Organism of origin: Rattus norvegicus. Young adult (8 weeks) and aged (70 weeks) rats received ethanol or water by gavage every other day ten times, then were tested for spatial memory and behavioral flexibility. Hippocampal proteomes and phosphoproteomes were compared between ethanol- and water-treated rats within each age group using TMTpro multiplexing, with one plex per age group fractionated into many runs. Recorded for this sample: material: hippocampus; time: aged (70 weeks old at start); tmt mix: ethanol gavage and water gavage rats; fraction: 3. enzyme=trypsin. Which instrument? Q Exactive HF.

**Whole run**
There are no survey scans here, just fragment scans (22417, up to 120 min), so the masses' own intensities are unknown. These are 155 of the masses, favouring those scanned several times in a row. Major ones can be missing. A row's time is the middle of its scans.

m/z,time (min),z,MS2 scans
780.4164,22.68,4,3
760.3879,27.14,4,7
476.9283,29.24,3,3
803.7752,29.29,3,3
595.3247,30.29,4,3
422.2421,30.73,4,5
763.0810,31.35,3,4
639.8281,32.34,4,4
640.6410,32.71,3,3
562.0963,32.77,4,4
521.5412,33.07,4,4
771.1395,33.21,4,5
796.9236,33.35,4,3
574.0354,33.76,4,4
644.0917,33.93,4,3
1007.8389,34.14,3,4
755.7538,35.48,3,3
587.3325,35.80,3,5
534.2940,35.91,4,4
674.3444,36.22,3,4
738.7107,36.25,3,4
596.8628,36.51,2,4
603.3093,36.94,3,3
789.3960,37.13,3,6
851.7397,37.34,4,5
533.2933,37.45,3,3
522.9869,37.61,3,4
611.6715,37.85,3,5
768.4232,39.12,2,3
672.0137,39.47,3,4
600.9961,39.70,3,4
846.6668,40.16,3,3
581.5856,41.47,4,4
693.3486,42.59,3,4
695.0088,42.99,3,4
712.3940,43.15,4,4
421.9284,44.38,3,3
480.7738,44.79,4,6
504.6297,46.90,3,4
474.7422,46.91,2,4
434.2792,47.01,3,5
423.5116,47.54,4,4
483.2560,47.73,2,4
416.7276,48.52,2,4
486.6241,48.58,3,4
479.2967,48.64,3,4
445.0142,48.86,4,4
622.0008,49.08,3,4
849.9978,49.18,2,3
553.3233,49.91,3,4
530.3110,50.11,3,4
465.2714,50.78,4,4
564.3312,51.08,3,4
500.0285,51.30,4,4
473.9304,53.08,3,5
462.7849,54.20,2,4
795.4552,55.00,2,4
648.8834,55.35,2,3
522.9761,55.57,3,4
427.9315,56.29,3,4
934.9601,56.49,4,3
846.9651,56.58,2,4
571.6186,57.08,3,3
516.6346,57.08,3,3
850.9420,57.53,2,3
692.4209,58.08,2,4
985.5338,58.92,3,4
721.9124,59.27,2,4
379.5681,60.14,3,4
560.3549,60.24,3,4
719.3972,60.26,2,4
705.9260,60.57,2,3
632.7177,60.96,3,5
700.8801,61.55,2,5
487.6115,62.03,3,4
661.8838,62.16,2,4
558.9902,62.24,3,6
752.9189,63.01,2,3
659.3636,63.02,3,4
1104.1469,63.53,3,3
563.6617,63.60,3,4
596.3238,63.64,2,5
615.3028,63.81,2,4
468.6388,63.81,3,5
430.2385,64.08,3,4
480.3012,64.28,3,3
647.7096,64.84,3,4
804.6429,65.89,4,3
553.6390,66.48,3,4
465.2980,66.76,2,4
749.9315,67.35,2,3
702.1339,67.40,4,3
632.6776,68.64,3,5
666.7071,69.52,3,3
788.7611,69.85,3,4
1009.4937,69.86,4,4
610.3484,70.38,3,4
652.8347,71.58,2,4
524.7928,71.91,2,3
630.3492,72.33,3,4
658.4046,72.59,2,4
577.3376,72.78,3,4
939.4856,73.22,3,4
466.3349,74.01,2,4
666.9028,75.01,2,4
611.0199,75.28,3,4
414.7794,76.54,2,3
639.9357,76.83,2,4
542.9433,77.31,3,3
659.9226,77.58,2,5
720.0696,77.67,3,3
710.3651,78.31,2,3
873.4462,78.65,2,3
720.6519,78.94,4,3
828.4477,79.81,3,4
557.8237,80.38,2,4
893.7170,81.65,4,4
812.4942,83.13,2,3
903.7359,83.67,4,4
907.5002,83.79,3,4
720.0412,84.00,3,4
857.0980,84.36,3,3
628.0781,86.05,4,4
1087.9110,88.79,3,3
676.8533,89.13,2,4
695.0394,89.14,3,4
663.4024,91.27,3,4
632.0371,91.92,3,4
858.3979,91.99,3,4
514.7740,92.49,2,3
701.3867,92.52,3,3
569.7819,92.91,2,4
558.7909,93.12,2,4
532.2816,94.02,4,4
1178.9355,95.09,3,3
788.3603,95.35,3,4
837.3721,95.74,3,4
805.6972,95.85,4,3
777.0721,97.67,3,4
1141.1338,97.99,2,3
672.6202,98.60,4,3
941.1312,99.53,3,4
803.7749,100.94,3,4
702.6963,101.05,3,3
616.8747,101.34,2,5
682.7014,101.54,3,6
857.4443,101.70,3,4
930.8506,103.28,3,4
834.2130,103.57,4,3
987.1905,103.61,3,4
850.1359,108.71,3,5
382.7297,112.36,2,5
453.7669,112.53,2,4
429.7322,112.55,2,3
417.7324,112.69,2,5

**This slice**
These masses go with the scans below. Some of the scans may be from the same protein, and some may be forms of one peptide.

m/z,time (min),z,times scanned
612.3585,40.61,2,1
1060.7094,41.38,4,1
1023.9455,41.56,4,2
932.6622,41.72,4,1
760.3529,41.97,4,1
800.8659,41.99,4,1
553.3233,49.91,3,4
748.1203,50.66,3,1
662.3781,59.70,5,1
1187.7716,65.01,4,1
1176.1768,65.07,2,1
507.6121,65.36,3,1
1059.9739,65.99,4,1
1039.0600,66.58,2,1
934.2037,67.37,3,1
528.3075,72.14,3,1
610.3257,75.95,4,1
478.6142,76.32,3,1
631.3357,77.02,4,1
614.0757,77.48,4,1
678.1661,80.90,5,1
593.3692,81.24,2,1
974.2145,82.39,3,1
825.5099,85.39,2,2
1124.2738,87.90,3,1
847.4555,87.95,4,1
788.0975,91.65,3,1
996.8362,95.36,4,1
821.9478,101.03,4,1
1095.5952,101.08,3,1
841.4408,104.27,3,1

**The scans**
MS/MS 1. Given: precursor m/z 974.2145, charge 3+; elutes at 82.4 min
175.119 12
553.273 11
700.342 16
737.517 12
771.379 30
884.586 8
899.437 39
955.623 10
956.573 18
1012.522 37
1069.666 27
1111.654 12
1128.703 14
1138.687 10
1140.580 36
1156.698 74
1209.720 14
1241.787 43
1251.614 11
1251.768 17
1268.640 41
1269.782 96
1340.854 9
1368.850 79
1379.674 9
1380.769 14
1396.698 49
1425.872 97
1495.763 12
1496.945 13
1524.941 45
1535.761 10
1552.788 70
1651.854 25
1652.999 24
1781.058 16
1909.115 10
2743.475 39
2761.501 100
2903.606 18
Best hit: (tmtpro)-K(tmtpro)FANSLVGVQQQLQAFNTYR (99%)
Labelled peaks:
* 175.119 = y1
* 553.273 = y4
* 700.342 = y5
* 771.379 = y6
* 899.437 = y7
* 1012.522 = y8
* 1140.580 = y9
* 1268.640 = y10
* 1396.698 = y11
* 1495.763 = y12
* 1552.788 = y13
* 1651.854 = y14
* 737.517 = b1
* 884.586 = b2
* 955.623 = b3
* 1069.666 = b4
* 1156.698 = b5
* 1269.782 = b6
* 1368.850 = b7
* 1425.872 = b8
* 1524.941 = b9
* 1652.999 = b10
* 1781.058 = b11
* 1909.115 = b12
* 1251.614 = y10-17
* 1379.674 = y11-17
* 1535.761 = y13-17
* 1138.687 = b5-18
* 1251.768 = b6-18
* 1128.703 = a5
* 1241.787 = a6
* 1340.854 = a7
* 1496.945 = a9

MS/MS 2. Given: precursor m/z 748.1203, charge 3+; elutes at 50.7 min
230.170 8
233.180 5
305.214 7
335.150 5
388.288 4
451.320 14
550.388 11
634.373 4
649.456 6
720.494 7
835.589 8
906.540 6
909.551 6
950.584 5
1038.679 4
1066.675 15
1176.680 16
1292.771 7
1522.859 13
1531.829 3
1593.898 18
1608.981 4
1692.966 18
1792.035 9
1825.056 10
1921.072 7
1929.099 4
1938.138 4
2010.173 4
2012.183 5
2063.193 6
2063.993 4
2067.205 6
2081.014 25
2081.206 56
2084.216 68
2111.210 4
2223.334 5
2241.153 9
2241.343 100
Best hit: (tmtpro)-ISEK(tmtpro)PETEAVVK(tmtpro) (99%)
Labelled peaks:
* 451.320 = y1
* 550.388 = y2
* 649.456 = y3
* 720.494 = y4
* 950.584 = y6
* 1176.680 = y8
* 1608.981 = y9
* 1825.056 = y11
* 634.373 = b3
* 1066.675 = b4
* 1292.771 = b6
* 1522.859 = b8
* 1593.898 = b9
* 1692.966 = b10
* 1792.035 = b11
* 1038.679 = a4
* 305.214 = intact tag

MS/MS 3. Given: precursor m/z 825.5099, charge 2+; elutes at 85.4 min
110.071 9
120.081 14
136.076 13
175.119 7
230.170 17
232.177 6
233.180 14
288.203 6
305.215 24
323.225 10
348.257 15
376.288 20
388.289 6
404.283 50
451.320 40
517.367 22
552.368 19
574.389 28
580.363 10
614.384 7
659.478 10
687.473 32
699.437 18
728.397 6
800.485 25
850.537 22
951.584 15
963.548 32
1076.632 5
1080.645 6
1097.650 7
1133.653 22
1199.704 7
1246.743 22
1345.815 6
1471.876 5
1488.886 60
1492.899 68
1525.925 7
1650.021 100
Best hit: (tmtpro)-VLGIYTFTK(tmtpro) (99%)
Labelled peaks:
* 451.320 = y1
* 552.368 = y2
* 699.437 = y3
* 800.485 = y4
* 963.548 = y5
* 1076.632 = y6
* 1133.653 = y7
* 1246.743 = y8
* 404.283 = b1
* 517.367 = b2
* 574.389 = b3
* 687.473 = b4
* 850.537 = b5
* 951.584 = b6
* 1199.704 = b8
* 1080.645 = b7-18
* 376.288 = a1
* 659.478 = a4
* 1650.021 = p
* 120.081 = imm F
* 136.076 = imm Y
* 305.215 = intact tag

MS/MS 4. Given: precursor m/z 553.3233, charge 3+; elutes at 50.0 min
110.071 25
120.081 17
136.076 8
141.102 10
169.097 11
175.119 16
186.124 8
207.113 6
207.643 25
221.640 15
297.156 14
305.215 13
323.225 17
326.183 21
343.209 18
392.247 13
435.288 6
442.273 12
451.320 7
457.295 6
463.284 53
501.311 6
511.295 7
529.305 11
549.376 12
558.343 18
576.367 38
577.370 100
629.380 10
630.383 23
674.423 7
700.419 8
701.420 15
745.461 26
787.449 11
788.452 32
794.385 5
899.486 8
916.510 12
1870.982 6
Best hit: (tmtpro)-SALPAQSAATLPAR (90%)
Labelled peaks:
* 175.119 = y1
* 343.209 = y3
* 392.247 = b1
* 463.284 = b2
* 576.367 = b3
* 326.183 = y3-17
* 435.288 = a2
* 297.156 = PAQ internal
* 305.215 = intact tag

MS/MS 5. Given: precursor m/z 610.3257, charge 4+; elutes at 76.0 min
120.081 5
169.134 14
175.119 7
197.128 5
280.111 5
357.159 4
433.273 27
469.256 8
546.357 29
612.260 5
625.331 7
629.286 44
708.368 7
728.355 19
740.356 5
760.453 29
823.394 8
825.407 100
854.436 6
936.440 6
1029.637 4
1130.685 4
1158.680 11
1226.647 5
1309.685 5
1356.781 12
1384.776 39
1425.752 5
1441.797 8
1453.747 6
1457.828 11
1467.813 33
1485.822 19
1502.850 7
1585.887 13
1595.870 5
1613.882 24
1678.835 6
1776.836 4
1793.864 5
Best hit: (tmtpro)-QLVDIREPETQPVC(cam)FFR (99%)
Labelled peaks:
* 175.119 = y1
* 469.256 = y3
* 629.286 = y4
* 728.355 = y5
* 825.407 = y6
* 1678.835 = y13
* 1793.864 = y14
* 433.273 = b1
* 546.357 = b2
* 760.453 = b4
* 1029.637 = b6
* 1158.680 = b7
* 1384.776 = b9
* 1485.822 = b10
* 1613.882 = b11
* 612.260 = y4-17
* 936.440 = y7-17
* 1776.836 = y14-17
* 1467.813 = b10-18
* 1595.870 = b11-18
* 1130.685 = a7
* 1356.781 = a9
* 1457.828 = a10
* 1585.887 = a11
* 169.134 = PV-28 internal
* 197.128 = PV internal
* 357.159 = PVC(cam) internal
* 120.081 = imm F

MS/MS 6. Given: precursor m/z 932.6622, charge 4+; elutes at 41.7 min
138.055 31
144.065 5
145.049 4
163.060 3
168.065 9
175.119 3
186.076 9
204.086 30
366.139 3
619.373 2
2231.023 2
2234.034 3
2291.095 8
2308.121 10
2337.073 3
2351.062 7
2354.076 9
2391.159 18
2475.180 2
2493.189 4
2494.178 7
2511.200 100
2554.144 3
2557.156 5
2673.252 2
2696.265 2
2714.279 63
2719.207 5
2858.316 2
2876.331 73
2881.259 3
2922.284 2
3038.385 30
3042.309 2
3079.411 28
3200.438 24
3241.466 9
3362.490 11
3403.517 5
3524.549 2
Best hit: none found

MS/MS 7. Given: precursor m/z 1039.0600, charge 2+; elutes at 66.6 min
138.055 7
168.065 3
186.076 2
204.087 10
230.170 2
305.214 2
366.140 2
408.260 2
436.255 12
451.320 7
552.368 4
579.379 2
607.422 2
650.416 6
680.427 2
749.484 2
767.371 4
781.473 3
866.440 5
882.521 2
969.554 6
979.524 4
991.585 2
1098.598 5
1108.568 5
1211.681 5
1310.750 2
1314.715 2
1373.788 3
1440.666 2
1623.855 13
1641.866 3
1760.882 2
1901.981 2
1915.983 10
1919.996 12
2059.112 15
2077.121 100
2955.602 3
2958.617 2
Best hit: (tmtpro)-MW(ox)EVLESTTQTK(tmtpro) (55%); or (tmtpro)-M(ox)WEVLESTTQTK(tmtpro) (45%)
These differ only in where the modification sits.
Labelled peaks, taking the likeliest candidate:
* 451.320 = y1
* 552.368 = y2
* 680.427 = y3
* 781.473 = y4
* 882.521 = y5
* 969.554 = y6
* 1098.598 = y7
* 1211.681 = y8
* 1310.750 = y9
* 1641.866 = y11
* 436.255 = b1
* 767.371 = b3
* 866.440 = b4
* 979.524 = b5
* 1108.568 = b6
* 1623.855 = y11-18
* 408.260 = a1
* 2077.121 = p
* 305.214 = intact tag

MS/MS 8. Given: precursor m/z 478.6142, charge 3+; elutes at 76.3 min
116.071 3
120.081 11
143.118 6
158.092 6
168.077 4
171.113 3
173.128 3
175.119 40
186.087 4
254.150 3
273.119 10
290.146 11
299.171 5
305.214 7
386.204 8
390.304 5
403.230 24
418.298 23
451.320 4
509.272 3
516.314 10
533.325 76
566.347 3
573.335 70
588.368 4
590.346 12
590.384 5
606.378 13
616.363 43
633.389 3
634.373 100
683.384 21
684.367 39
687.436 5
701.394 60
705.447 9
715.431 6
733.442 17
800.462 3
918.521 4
Best hit: (tmtpro)-LDTVQGILDR (99%)
Labelled peaks:
* 175.119 = y1
* 290.146 = y2
* 403.230 = y3
* 516.314 = y4
* 573.335 = y5
* 701.394 = y6
* 800.462 = y7
* 418.298 = b1
* 533.325 = b2
* 634.373 = b3
* 733.442 = b4
* 918.521 = b6
* 158.092 = y1-17
* 273.119 = y2-17
* 386.204 = y3-17
* 683.384 = y6-18
* 684.367 = y6-17
* 616.363 = b3-18
* 715.431 = b4-18
* 390.304 = a1
* 606.378 = a3
* 705.447 = a4
* 143.118 = GI-28 internal
* 171.113 = GI internal
* 186.087 = QG internal
* 299.171 = QGI internal
* 305.214 = intact tag

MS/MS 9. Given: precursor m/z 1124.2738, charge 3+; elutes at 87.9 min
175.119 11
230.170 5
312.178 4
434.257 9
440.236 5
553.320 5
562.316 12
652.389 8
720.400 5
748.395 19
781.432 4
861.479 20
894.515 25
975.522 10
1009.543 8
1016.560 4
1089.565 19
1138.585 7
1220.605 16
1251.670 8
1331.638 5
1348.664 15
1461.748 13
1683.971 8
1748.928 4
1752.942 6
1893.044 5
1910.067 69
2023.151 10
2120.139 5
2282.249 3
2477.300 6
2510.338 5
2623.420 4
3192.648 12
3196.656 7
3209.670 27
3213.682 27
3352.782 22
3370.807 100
Best hit: (tmtpro)-EQWLNNMQIPEK(tmtpro)LEDLEVIQHR (99%)
Labelled peaks:
* 175.119 = y1
* 312.178 = y2
* 440.236 = y3
* 553.320 = y4
* 652.389 = y5
* 781.432 = y6
* 894.515 = y7
* 1009.543 = y8
* 1138.585 = y9
* 1251.670 = y10
* 1683.971 = y11
* 1910.067 = y13
* 2023.151 = y14
* 2282.249 = y16
* 2510.338 = y18
* 2623.420 = y19
* 434.257 = b1
* 562.316 = b2
* 748.395 = b3
* 861.479 = b4
* 975.522 = b5
* 1089.565 = b6
* 1220.605 = b7
* 1348.664 = b8
* 1461.748 = b9
* 2120.139 = b12
* 2477.300 = b15
* 1893.044 = y13-17
* 1331.638 = b8-17
* 720.400 = a3
* 3370.807 = p
* 1016.560 = PEK(tmtpro)LED internal

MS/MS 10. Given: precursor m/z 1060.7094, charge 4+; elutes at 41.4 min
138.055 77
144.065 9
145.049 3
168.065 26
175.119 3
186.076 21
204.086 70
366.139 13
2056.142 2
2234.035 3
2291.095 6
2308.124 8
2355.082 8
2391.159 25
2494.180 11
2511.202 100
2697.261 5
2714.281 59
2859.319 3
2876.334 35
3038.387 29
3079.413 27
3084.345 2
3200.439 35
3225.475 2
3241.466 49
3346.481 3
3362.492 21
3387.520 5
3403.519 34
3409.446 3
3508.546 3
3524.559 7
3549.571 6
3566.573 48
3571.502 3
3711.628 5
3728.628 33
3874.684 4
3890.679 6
Best hit: unidentified

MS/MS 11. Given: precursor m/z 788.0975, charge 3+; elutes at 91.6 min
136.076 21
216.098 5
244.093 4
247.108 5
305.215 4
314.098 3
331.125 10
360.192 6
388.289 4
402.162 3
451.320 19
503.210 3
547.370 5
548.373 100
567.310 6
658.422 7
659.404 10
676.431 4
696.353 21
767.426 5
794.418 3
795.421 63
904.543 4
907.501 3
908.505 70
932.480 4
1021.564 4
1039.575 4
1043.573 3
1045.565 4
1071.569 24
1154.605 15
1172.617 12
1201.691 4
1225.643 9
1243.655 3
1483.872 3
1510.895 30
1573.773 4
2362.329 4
Best hit: (tmtpro)-FDEVLYTASQDLQPK(tmtpro) (99%)
Labelled peaks:
* 451.320 = y1
* 548.373 = y2
* 676.431 = y3
* 904.543 = y5
* 567.310 = b2
* 696.353 = b3
* 795.421 = b4
* 908.505 = b5
* 1071.569 = b6
* 1172.617 = b7
* 1243.655 = b8
* 1573.773 = b11
* 658.422 = y3-18
* 659.404 = y3-17
* 1154.605 = b7-18
* 1225.643 = b8-18
* 767.426 = a4
* 1043.573 = a6
* 216.098 = SQ internal
* 244.093 = QD internal
* 331.125 = SQD internal
* 402.162 = ASQD internal
* 136.076 = imm Y
* 305.215 = intact tag

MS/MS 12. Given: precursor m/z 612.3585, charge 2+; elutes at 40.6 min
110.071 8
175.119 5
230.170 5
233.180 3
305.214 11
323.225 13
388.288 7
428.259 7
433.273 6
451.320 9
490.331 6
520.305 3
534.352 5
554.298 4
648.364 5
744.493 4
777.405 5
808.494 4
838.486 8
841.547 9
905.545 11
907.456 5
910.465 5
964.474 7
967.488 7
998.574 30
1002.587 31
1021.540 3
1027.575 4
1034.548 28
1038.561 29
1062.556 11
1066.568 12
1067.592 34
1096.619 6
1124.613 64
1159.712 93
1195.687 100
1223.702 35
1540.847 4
Best hit: (tmtpro)-NVM(ox)VVVSR (60%); or something unlisted (40%)
Labelled peaks:
* 175.119 = y1
* 490.331 = a2
* 1223.702 = p
* 305.214 = intact tag

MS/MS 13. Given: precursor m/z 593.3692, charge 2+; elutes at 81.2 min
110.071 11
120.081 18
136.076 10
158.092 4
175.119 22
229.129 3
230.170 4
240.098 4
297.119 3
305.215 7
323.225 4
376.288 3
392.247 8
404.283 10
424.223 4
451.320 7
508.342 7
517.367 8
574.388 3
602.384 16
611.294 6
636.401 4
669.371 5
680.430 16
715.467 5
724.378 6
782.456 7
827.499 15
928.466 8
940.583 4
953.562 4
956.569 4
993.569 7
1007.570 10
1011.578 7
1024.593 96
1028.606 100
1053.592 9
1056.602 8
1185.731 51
Best hit: (tmtpro)-VIYFLAR (99%)
Labelled peaks:
* 175.119 = y1
* 669.371 = y5
* 782.456 = y6
* 404.283 = b1
* 517.367 = b2
* 680.430 = b3
* 827.499 = b4
* 940.583 = b5
* 158.092 = y1-17
* 229.129 = y2-17
* 376.288 = a1
* 1185.731 = p
* 424.223 = IYF internal
* 120.081 = imm F
* 136.076 = imm Y
* 305.215 = intact tag

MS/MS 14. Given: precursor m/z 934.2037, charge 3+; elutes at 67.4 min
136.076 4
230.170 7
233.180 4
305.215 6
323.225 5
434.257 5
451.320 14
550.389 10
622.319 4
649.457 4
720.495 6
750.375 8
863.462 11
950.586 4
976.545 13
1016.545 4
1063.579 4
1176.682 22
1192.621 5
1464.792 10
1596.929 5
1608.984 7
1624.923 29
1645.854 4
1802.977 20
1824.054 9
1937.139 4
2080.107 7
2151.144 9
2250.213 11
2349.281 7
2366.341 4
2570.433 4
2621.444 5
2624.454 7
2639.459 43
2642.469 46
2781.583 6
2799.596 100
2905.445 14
Compared with scan 2, the neutral mass is about 558.25 Da heavier. Shared peaks include scan 2's y1, y2, y3, y4, y6, y8 and y9. Moved by the same mass: that scan's b3 to 1192.621 (b8 here), b4 to 1624.923 (b9 here).
Best hit: (tmtpro)-EGMQLISEK(tmtpro)PETEAVVK(tmtpro) (99%)
Labelled peaks:
* 451.320 = y1
* 550.389 = y2
* 649.457 = y3
* 720.495 = y4
* 950.586 = y6
* 1176.682 = y8
* 1608.984 = y9
* 434.257 = b1
* 622.319 = b3
* 750.375 = b4
* 863.462 = b5
* 976.545 = b6
* 1063.579 = b7
* 1192.621 = b8
* 1624.923 = b9
* 1596.929 = a9
* 305.215 = intact tag

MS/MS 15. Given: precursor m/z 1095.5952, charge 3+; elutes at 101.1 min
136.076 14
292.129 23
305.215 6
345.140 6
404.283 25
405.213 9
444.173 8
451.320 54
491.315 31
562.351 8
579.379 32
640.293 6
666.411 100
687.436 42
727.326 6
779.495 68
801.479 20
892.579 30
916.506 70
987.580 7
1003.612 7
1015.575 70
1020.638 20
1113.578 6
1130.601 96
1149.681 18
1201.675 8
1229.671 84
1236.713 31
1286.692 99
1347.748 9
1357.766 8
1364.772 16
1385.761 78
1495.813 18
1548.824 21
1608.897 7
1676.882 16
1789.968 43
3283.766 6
Best hit: (tmtpro)-VSPVNDVDVGVYQLMQSEQLLSQK(tmtpro) (99%)
Labelled peaks:
* 451.320 = y1
* 579.379 = y2
* 666.411 = y3
* 779.495 = y4
* 892.579 = y5
* 1020.638 = y6
* 1149.681 = y7
* 1236.713 = y8
* 1364.772 = y9
* 1495.813 = y10
* 1608.897 = y11
* 404.283 = b1
* 491.315 = b2
* 687.436 = b4
* 801.479 = b5
* 916.506 = b6
* 1015.575 = b7
* 1130.601 = b8
* 1229.671 = b9
* 1286.692 = b10
* 1385.761 = b11
* 1548.824 = b12
* 1676.882 = b13
* 1789.968 = b14
* 562.351 = y2-17
* 1003.612 = y6-17
* 1347.748 = y9-17
* 1113.578 = b8-17
* 987.580 = a7
* 1201.675 = a9
* 1357.766 = a11
* 292.129 = YQ internal
* 345.140 = QSE internal
* 405.213 = YQL internal
* 444.173 = NDVD internal
* 640.293 = PVNDVD internal
* 136.076 = imm Y
* 305.215 = intact tag

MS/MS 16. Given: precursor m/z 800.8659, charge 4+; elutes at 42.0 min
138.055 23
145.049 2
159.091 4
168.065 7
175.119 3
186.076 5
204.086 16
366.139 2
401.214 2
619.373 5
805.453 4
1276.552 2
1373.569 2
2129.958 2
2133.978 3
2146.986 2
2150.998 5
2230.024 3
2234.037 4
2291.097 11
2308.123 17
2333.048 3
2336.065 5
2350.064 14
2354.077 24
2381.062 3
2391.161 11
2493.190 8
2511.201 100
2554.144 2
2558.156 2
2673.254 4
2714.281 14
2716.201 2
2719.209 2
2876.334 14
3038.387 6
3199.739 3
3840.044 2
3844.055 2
Best hit: (tmtpro)-GGSLWLN(HexNAc2Hex3)C(cam)STNC(cam)PRPER (90%)
Labelled peaks:
* 175.119 = y1
* 401.214 = y3
* 1276.552 = y10
* 619.373 = b4
* 805.453 = b5
* 1373.569 = y11-17
* 138.055 = ox HexNAc fragment
* 168.065 = ox HexNAc-2H2O
* 186.076 = ox HexNAc-H2O
* 204.086 = ox HexNAc
* 366.139 = ox HexHexNAc
* 2308.123 = Y0
* 2511.201 = Y1
* 2714.281 = Y2
* 2876.334 = Y3
* 3038.387 = Y4
* 159.091 = imm W

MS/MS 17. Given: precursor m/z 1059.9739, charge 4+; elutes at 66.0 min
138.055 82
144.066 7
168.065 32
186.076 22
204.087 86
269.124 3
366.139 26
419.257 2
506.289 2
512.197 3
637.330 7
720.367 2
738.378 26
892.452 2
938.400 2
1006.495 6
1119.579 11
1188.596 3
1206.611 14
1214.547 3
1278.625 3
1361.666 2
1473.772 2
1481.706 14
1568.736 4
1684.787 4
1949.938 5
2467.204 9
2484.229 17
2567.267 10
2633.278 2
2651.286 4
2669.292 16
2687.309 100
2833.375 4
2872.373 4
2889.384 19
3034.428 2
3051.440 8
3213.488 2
Best hit: (tmtpro)-NSMTPGNLSPGIYLC(cam)NATNR plus an N-glycan near 1753 Da; its composition is open (90%)
Labelled peaks:
* 1278.625 = y11
* 419.257 = b1
* 506.289 = b2
* 637.330 = b3
* 738.378 = b4
* 892.452 = b6
* 1006.495 = b7
* 1119.579 = b8
* 1206.611 = b9
* 1473.772 = b12
* 720.367 = b4-18
* 1188.596 = b9-18
* 138.055 = ox HexNAc fragment
* 144.066 = ox HexNAc fragment
* 168.065 = ox HexNAc-2H2O
* 186.076 = ox HexNAc-H2O
* 204.087 = ox HexNAc
* 366.139 = ox HexHexNAc
* 512.197 = ox HexHexNAcFuc
* 2484.229 = Y0
* 2687.309 = Y1
* 2833.375 = Y1+Fuc
* 269.124 = PGN internal

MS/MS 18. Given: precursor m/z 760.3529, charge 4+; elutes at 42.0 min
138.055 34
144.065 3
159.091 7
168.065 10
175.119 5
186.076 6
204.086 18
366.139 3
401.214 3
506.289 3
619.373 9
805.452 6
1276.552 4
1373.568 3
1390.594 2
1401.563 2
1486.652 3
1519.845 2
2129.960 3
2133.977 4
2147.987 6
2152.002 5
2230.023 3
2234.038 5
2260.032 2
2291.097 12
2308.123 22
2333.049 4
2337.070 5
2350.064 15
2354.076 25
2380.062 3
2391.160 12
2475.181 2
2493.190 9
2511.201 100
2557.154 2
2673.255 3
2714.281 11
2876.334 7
Best hit: (tmtpro)-GGSLWLN(HexNAc2Hex2)C(cam)STNC(cam)PRPER (90%)
Labelled peaks:
* 175.119 = y1
* 401.214 = y3
* 1276.552 = y10
* 1390.594 = y11
* 506.289 = b3
* 619.373 = b4
* 805.452 = b5
* 1373.568 = y11-17
* 1486.652 = y12-17
* 138.055 = ox HexNAc fragment
* 144.065 = ox HexNAc fragment
* 168.065 = ox HexNAc-2H2O
* 186.076 = ox HexNAc-H2O
* 204.086 = ox HexNAc
* 366.139 = ox HexHexNAc
* 2308.123 = Y0
* 2511.201 = Y1
* 2714.281 = Y2
* 2876.334 = Y3
* 159.091 = imm W

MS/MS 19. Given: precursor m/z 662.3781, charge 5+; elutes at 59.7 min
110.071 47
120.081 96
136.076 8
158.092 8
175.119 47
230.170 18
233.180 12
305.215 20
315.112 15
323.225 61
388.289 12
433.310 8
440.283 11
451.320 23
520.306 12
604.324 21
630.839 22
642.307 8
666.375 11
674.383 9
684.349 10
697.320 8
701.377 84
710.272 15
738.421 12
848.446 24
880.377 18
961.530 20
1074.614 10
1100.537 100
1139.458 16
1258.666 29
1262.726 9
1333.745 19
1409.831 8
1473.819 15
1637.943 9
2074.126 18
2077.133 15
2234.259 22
Best hit: unassigned

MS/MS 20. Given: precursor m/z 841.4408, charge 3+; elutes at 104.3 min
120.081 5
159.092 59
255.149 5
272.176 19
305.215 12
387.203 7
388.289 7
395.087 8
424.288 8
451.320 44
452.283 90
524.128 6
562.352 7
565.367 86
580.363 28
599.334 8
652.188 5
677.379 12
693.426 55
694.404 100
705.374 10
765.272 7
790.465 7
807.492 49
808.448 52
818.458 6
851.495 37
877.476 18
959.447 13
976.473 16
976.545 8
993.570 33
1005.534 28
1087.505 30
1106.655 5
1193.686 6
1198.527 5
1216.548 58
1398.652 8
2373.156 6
Best hit: (tmtpro)-FLQDC(triox)QELSLWINEK(tmtpro) (90%)
Labelled peaks:
* 451.320 = y1
* 580.363 = y2
* 694.404 = y3
* 807.492 = y4
* 993.570 = y5
* 1106.655 = y6
* 1193.686 = y7
* 452.283 = b1
* 565.367 = b2
* 693.426 = b3
* 808.448 = b4
* 959.447 = b5
* 1087.505 = b6
* 1216.548 = b7
* 562.352 = y2-18
* 677.379 = y3-17
* 790.465 = y4-17
* 976.545 = y5-17
* 1198.527 = b7-18
* 1398.652 = b9-18
* 424.288 = a1
* 387.203 = SLW internal
* 395.087 = QDC(triox) internal
* 524.128 = DC(triox)QE internal
* 120.081 = imm F
* 159.092 = imm W
* 305.215 = intact tag

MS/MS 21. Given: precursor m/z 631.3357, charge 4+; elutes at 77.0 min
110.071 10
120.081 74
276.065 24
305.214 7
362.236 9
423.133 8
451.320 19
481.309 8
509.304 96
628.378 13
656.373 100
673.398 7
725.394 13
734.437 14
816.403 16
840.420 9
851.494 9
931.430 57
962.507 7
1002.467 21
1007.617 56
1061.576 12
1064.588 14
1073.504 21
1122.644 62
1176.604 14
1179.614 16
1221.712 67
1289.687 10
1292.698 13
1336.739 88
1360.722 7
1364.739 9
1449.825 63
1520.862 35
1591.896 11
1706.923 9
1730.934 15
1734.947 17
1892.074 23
Best hit: (tmtpro)-GFFC(cam)DAALDVDGETLRK(tmtpro) (99%)
Labelled peaks:
* 451.320 = y1
* 1007.617 = y6
* 1122.644 = y7
* 1221.712 = y8
* 1336.739 = y9
* 1449.825 = y10
* 1520.862 = y11
* 1591.896 = y12
* 1706.923 = y13
* 362.236 = b1
* 509.304 = b2
* 656.373 = b3
* 816.403 = b4
* 931.430 = b5
* 1002.467 = b6
* 1073.504 = b7
* 481.309 = a2
* 628.378 = a3
* 276.065 = C(cam)D internal
* 423.133 = FC(cam)D internal
* 120.081 = imm F
* 305.214 = intact tag

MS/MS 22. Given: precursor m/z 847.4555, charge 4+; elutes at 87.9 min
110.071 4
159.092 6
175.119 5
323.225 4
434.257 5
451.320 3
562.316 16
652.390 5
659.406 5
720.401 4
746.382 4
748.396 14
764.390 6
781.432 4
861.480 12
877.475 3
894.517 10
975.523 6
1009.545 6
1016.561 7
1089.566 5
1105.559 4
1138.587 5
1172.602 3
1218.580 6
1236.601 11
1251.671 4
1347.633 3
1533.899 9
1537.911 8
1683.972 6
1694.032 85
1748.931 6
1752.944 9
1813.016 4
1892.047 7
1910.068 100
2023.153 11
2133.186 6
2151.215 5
Against scan 9, the neutral mass is about 15.99 Da heavier. Shared peaks include that scan's y6, y7, y8, y9, y10, y11, y13 and y14. Moved by the same mass: scan 9's b7 to 1236.601.
Best hit: (tmtpro)-EQWLNNM(ox)QIPEK(tmtpro)LEDLEVIQHR (99%)
Labelled peaks:
* 175.119 = y1
* 652.390 = y5
* 781.432 = y6
* 894.517 = y7
* 1009.545 = y8
* 1138.587 = y9
* 1251.671 = y10
* 1683.972 = y11
* 1813.016 = y12
* 1910.068 = y13
* 2023.153 = y14
* 2151.215 = y15
* 434.257 = b1
* 562.316 = b2
* 748.396 = b3
* 861.480 = b4
* 975.523 = b5
* 1089.566 = b6
* 1236.601 = b7
* 1892.047 = y13-18
* 2133.186 = y15-18
* 1172.602 = b7-64
* 1347.633 = b8-17
* 720.401 = a3
* 659.406 = PEK(tmtpro) internal
* 1016.561 = PEK(tmtpro)LED internal
* 110.071 = imm H
* 159.092 = imm W

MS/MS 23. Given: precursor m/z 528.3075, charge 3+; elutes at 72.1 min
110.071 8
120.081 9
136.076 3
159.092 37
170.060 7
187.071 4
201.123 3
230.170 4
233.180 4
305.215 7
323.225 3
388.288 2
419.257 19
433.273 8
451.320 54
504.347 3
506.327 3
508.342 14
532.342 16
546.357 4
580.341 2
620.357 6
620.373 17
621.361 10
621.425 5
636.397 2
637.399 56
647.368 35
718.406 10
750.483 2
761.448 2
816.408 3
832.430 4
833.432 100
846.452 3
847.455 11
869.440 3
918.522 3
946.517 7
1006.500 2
Best hit: (tmtpro)-NLDADIWK(tmtpro) (99%)
Labelled peaks:
* 451.320 = y1
* 637.399 = y2
* 750.483 = y3
* 419.257 = b1
* 532.342 = b2
* 647.368 = b3
* 718.406 = b4
* 833.432 = b5
* 946.517 = b6
* 620.373 = y2-17
* 816.408 = b5-17
* 504.347 = a2
* 918.522 = a6
* 187.071 = DA internal
* 159.092 = imm W
* 305.215 = intact tag

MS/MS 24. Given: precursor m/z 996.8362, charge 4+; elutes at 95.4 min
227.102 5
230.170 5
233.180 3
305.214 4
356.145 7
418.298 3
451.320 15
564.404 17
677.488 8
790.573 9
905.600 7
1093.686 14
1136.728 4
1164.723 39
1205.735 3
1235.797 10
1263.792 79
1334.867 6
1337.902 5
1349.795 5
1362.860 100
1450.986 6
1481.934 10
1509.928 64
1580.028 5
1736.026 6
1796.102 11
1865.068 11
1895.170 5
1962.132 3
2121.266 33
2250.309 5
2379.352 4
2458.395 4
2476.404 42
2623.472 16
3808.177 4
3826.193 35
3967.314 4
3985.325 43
Best hit: no reliable match

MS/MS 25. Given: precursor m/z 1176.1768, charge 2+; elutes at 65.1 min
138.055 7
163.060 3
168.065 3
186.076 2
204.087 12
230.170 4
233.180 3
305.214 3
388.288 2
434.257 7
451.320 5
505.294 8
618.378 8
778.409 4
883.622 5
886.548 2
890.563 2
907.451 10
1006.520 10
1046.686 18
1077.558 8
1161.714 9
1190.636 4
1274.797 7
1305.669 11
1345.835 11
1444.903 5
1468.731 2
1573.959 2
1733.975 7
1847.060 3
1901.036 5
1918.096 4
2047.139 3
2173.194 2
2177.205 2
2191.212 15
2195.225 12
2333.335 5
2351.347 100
Best hit: (tmtpro)-EAIC(cam)EVALDYK(tmtpro)K(tmtpro) (99%)
Labelled peaks:
* 451.320 = y1
* 883.622 = y2
* 1046.686 = y3
* 1161.714 = y4
* 1274.797 = y5
* 1345.835 = y6
* 1444.903 = y7
* 1733.975 = y9
* 1847.060 = y10
* 1918.096 = y11
* 434.257 = b1
* 505.294 = b2
* 618.378 = b3
* 778.409 = b4
* 907.451 = b5
* 1006.520 = b6
* 1077.558 = b7
* 1190.636 = b8
* 1305.669 = b9
* 1468.731 = b10
* 1901.036 = b11
* 2351.347 = p
* 305.214 = intact tag

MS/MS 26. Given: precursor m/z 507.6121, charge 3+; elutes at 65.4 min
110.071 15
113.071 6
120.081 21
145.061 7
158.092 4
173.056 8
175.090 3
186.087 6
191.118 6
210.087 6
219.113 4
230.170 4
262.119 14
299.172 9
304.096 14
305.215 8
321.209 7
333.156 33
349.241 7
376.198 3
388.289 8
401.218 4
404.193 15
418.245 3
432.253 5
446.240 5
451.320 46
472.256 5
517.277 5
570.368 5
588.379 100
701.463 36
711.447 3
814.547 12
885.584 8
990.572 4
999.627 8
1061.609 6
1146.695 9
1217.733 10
Best hit: DGMAFNALIHK(tmtpro) (99%)
Labelled peaks:
* 451.320 = y1
* 588.379 = y2
* 701.463 = y3
* 814.547 = y4
* 885.584 = y5
* 999.627 = y6
* 1146.695 = y7
* 1217.733 = y8
* 173.056 = b2
* 304.096 = b3
* 570.368 = y2-18
* 145.061 = a2
* 158.092 = NA-28 internal
* 186.087 = NA internal
* 191.118 = AF-28 internal
* 219.113 = AF internal
* 262.119 = FN internal
* 299.172 = NAL internal
* 333.156 = AFN internal
* 404.193 = AFNA internal
* 446.240 = FNAL internal
* 110.071 = imm H
* 120.081 = imm F
* 305.215 = intact tag

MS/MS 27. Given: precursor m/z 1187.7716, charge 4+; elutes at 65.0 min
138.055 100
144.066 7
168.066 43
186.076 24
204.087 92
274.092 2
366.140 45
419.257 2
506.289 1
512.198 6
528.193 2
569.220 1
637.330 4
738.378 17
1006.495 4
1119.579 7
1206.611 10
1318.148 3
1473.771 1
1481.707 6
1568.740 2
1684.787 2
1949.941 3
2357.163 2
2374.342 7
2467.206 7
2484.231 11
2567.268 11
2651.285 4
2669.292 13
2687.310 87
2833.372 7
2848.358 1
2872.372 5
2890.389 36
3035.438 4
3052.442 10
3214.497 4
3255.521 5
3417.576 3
Best hit: (tmtpro)-NSMTPGNLSPGIYLC(cam)NATNR, glycosylated (about 2264 Da of glycan, composition uncertain) (90%)
Labelled peaks:
* 419.257 = b1
* 506.289 = b2
* 637.330 = b3
* 738.378 = b4
* 1006.495 = b7
* 1119.579 = b8
* 1206.611 = b9
* 1473.771 = b12
* 138.055 = ox HexNAc fragment
* 144.066 = ox HexNAc fragment
* 168.066 = ox HexNAc-2H2O
* 186.076 = ox HexNAc-H2O
* 204.087 = ox HexNAc
* 366.140 = ox HexHexNAc
* 512.198 = ox HexHexNAcFuc
* 528.193 = ox Hex2HexNAc
* 2484.231 = Y0
* 2687.310 = Y1
* 2833.372 = Y1+Fuc
* 2890.389 = Y2
* 3052.442 = Y3
* 3214.497 = Y4

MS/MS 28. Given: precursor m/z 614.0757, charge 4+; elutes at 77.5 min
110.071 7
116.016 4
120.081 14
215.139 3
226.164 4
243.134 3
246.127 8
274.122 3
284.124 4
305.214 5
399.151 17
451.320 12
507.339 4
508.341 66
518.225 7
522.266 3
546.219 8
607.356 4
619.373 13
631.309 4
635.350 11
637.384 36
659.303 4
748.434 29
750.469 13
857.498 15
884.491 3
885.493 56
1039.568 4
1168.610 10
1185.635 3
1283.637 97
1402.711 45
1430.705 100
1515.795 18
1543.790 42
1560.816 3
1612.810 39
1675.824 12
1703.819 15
Best hit: (tmtpro)-C(cam)GIIHPGEDFLC(cam)LEGK(tmtpro) (55%); or (tmtpro)-C(cam)GILHPGEDFLC(cam)LEGK(tmtpro) (40%)
I/L variants: identical fragment masses.
Labelled peaks, taking the likeliest candidate:
* 451.320 = y1
* 226.164 = y1^2+
* 508.341 = y2
* 637.384 = y3
* 750.469 = y4
* 522.266 = b2
* 635.350 = b3
* 748.434 = b4
* 885.493 = b5
* 1039.568 = b7
* 1168.610 = b8
* 1283.637 = b9
* 1430.705 = b10
* 1543.790 = b11
* 1703.819 = b12
* 619.373 = y3-18
* 607.356 = a3
* 857.498 = a5
* 1402.711 = a10
* 1515.795 = a11
* 1675.824 = a12
* 215.139 = LE-28 internal
* 243.134 = LE internal
* 246.127 = LC(cam)-28 internal
* 274.122 = LC(cam) internal
* 284.124 = PGE internal
* 399.151 = PGED internal
* 546.219 = PGEDF internal
* 659.303 = PGEDFL internal
* 110.071 = imm H
* 120.081 = imm F
* 305.214 = intact tag

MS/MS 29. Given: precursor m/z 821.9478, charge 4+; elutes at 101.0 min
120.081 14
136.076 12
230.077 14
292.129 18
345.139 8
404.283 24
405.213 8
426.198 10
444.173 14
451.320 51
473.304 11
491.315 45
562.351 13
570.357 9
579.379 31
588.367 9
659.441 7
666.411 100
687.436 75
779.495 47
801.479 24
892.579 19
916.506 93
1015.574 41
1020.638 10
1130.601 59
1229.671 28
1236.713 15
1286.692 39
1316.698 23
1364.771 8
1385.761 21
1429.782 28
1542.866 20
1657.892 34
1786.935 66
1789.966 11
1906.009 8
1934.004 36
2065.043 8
The same neutral mass as scan 15, in a different charge state and at about the same time. The peaks in common include that scan's y1, y2, y3, y4, y5, y6, y8 and y9.
Best hit: (tmtpro)-VSPVNDVDVGVYQLMQSEQLLSQK(tmtpro) (99%)
Labelled peaks:
* 451.320 = y1
* 579.379 = y2
* 666.411 = y3
* 779.495 = y4
* 892.579 = y5
* 1020.638 = y6
* 1236.713 = y8
* 1364.771 = y9
* 404.283 = b1
* 491.315 = b2
* 588.367 = b3
* 687.436 = b4
* 801.479 = b5
* 916.506 = b6
* 1015.574 = b7
* 1130.601 = b8
* 1229.671 = b9
* 1286.692 = b10
* 1385.761 = b11
* 1789.966 = b14
* 562.351 = y2-17
* 473.304 = b2-18
* 570.357 = b3-18
* 659.441 = a4
* 230.077 = ND internal
* 292.129 = YQ internal
* 345.139 = QSE internal
* 405.213 = YQL internal
* 426.198 = PVND internal
* 444.173 = NDVD internal
* 136.076 = imm Y

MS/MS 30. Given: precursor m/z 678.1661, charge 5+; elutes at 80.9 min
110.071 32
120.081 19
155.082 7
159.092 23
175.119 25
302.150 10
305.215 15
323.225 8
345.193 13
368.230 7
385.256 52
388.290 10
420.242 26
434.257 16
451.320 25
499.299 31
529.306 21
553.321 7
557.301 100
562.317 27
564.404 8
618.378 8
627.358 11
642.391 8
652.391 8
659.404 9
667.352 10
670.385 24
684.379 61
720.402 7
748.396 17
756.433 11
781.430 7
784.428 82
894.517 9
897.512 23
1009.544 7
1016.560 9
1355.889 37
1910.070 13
The same neutral mass as scan 22, in a different charge state, but 7 min earlier. Recurring here: that scan's b2, b3, y1, y5, y6, y7, y8 and y13.
Best hit: (tmtpro)-EQWLNNM(ox)QIPEK(tmtpro)LEDLEVIQHR (90%)
Labelled peaks:
* 175.119 = y1
* 553.321 = y4
* 652.391 = y5
* 781.430 = y6
* 894.517 = y7
* 1009.544 = y8
* 1910.070 = y13
* 434.257 = b1
* 562.317 = b2
* 748.396 = b3
* 720.402 = a3
* 659.404 = PEK(tmtpro) internal
* 1016.560 = PEK(tmtpro)LED internal
* 110.071 = imm H
* 159.092 = imm W
* 305.215 = intact tag

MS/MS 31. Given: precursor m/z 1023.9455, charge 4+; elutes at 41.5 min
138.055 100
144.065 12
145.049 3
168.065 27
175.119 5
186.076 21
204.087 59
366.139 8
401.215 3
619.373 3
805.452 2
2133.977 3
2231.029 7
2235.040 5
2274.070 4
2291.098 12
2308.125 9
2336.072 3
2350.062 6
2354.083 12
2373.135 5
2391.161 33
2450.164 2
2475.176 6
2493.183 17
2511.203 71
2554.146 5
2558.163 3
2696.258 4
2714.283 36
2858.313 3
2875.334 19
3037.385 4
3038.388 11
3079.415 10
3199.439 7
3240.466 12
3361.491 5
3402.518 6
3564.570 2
Best hit: (tmtpro)-GGSLWLN(HexNAc4Hex6)C(cam)STNC(cam)PRPER (90%)
Labelled peaks:
* 175.119 = y1
* 401.215 = y3
* 619.373 = b4
* 805.452 = b5
* 138.055 = ox HexNAc fragment
* 144.065 = ox HexNAc fragment
* 168.065 = ox HexNAc-2H2O
* 186.076 = ox HexNAc-H2O
* 204.087 = ox HexNAc
* 366.139 = ox HexHexNAc
* 2308.125 = Y0
* 2511.203 = Y1
* 2714.283 = Y2
* 3038.388 = Y4

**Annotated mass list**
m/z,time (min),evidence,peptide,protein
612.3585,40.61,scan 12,(tmtpro)-NVM(ox)VVVSR (uncertain),"Impact, if the peptide is right"
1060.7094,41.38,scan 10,unassigned,-
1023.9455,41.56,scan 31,(tmtpro)-GGSLWLN(HexNAc4Hex6)C(cam)STNC(cam)PRPER,Icam5
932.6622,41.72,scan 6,unassigned,-
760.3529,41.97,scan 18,(tmtpro)-GGSLWLN(HexNAc2Hex2)C(cam)STNC(cam)PRPER,Icam5
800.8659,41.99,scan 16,(tmtpro)-GGSLWLN(HexNAc2Hex3)C(cam)STNC(cam)PRPER,Icam5
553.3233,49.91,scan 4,(tmtpro)-SALPAQSAATLPAR,Sptbn1
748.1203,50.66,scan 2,(tmtpro)-ISEK(tmtpro)PETEAVVK(tmtpro),Sptbn1
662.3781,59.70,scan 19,unassigned,-
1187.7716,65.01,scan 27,(tmtpro)-NSMTPGNLSPGIYLC(cam)NATNR carrying about 2264 Da of N-glycan of unsettled composition,Icam5
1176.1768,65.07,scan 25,(tmtpro)-EAIC(cam)EVALDYK(tmtpro)K(tmtpro),Sptbn1
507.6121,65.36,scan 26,DGMAFNALIHK(tmtpro),Sptbn1
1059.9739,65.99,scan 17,"(tmtpro)-NSMTPGNLSPGIYLC(cam)NATNR with an N-glycan of about 1753 Da, composition not settled",Icam5
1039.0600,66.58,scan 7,(tmtpro)-MW(ox)EVLESTTQTK(tmtpro) (site uncertain),Sptbn1
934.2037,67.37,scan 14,(tmtpro)-EGMQLISEK(tmtpro)PETEAVVK(tmtpro),Sptbn1
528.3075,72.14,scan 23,(tmtpro)-NLDADIWK(tmtpro),Ubr4
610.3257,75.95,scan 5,(tmtpro)-QLVDIREPETQPVC(cam)FFR,Icam5
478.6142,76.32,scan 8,(tmtpro)-LDTVQGILDR,Chmp7
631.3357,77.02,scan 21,(tmtpro)-GFFC(cam)DAALDVDGETLRK(tmtpro),Icam5
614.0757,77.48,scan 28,(tmtpro)-C(cam)GIIHPGEDFLC(cam)LEGK(tmtpro) (I or L uncertain),Atp2b2 (or a close relative)
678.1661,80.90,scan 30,(tmtpro)-EQWLNNM(ox)QIPEK(tmtpro)LEDLEVIQHR,Sptbn1
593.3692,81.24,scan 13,(tmtpro)-VIYFLAR,Scap
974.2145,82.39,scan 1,(tmtpro)-K(tmtpro)FANSLVGVQQQLQAFNTYR,Sptbn1
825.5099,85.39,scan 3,(tmtpro)-VLGIYTFTK(tmtpro),Ubr4
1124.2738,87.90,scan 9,(tmtpro)-EQWLNNMQIPEK(tmtpro)LEDLEVIQHR,Sptbn1
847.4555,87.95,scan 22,(tmtpro)-EQWLNNM(ox)QIPEK(tmtpro)LEDLEVIQHR,Sptbn1
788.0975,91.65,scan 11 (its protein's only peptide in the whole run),(tmtpro)-FDEVLYTASQDLQPK(tmtpro),Rars2 (rests on one peptide)
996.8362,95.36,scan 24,unassigned,-
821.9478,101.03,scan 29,(tmtpro)-VSPVNDVDVGVYQLMQSEQLLSQK(tmtpro),Chmp7
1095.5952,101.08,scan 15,(tmtpro)-VSPVNDVDVGVYQLMQSEQLLSQK(tmtpro),Chmp7
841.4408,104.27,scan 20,(tmtpro)-FLQDC(triox)QELSLWINEK(tmtpro),Sptbn1

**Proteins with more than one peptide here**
- Scans 1, 2, 4, 7, 9, 14, 20, 22, 25, 26 and 30: 9 peptides of Spectrin beta chain (Sptbn1, A6JQC5). These scans cover residues 204-214, 329-348, 869-890, 1280-1294, 1336-1352, 1361-1372, 2177-2190 and 2258-2269 of its 2363 residues.
- Scans 3 and 23: 2 peptides of E3 ubiquitin-protein ligase UBR4 (Ubr4, Q2TL32). These scans cover residues 4715-4722 and 4863-4871 of its 5194 residues.
- Scans 5, 16, 17, 18, 21, 27 and 31: 4 peptides of Intercellular adhesion molecule 5 (Icam5, D4A435). These scans cover residues 48-64, 86-102, 380-396 and 630-649 of its 917 residues.
- Scans 8, 15 and 29: 2 peptides of Charged multivesicular body protein 7 (Chmp7, D4A7H9). These scans cover residues 231-254 and 302-311 of its 450 residues.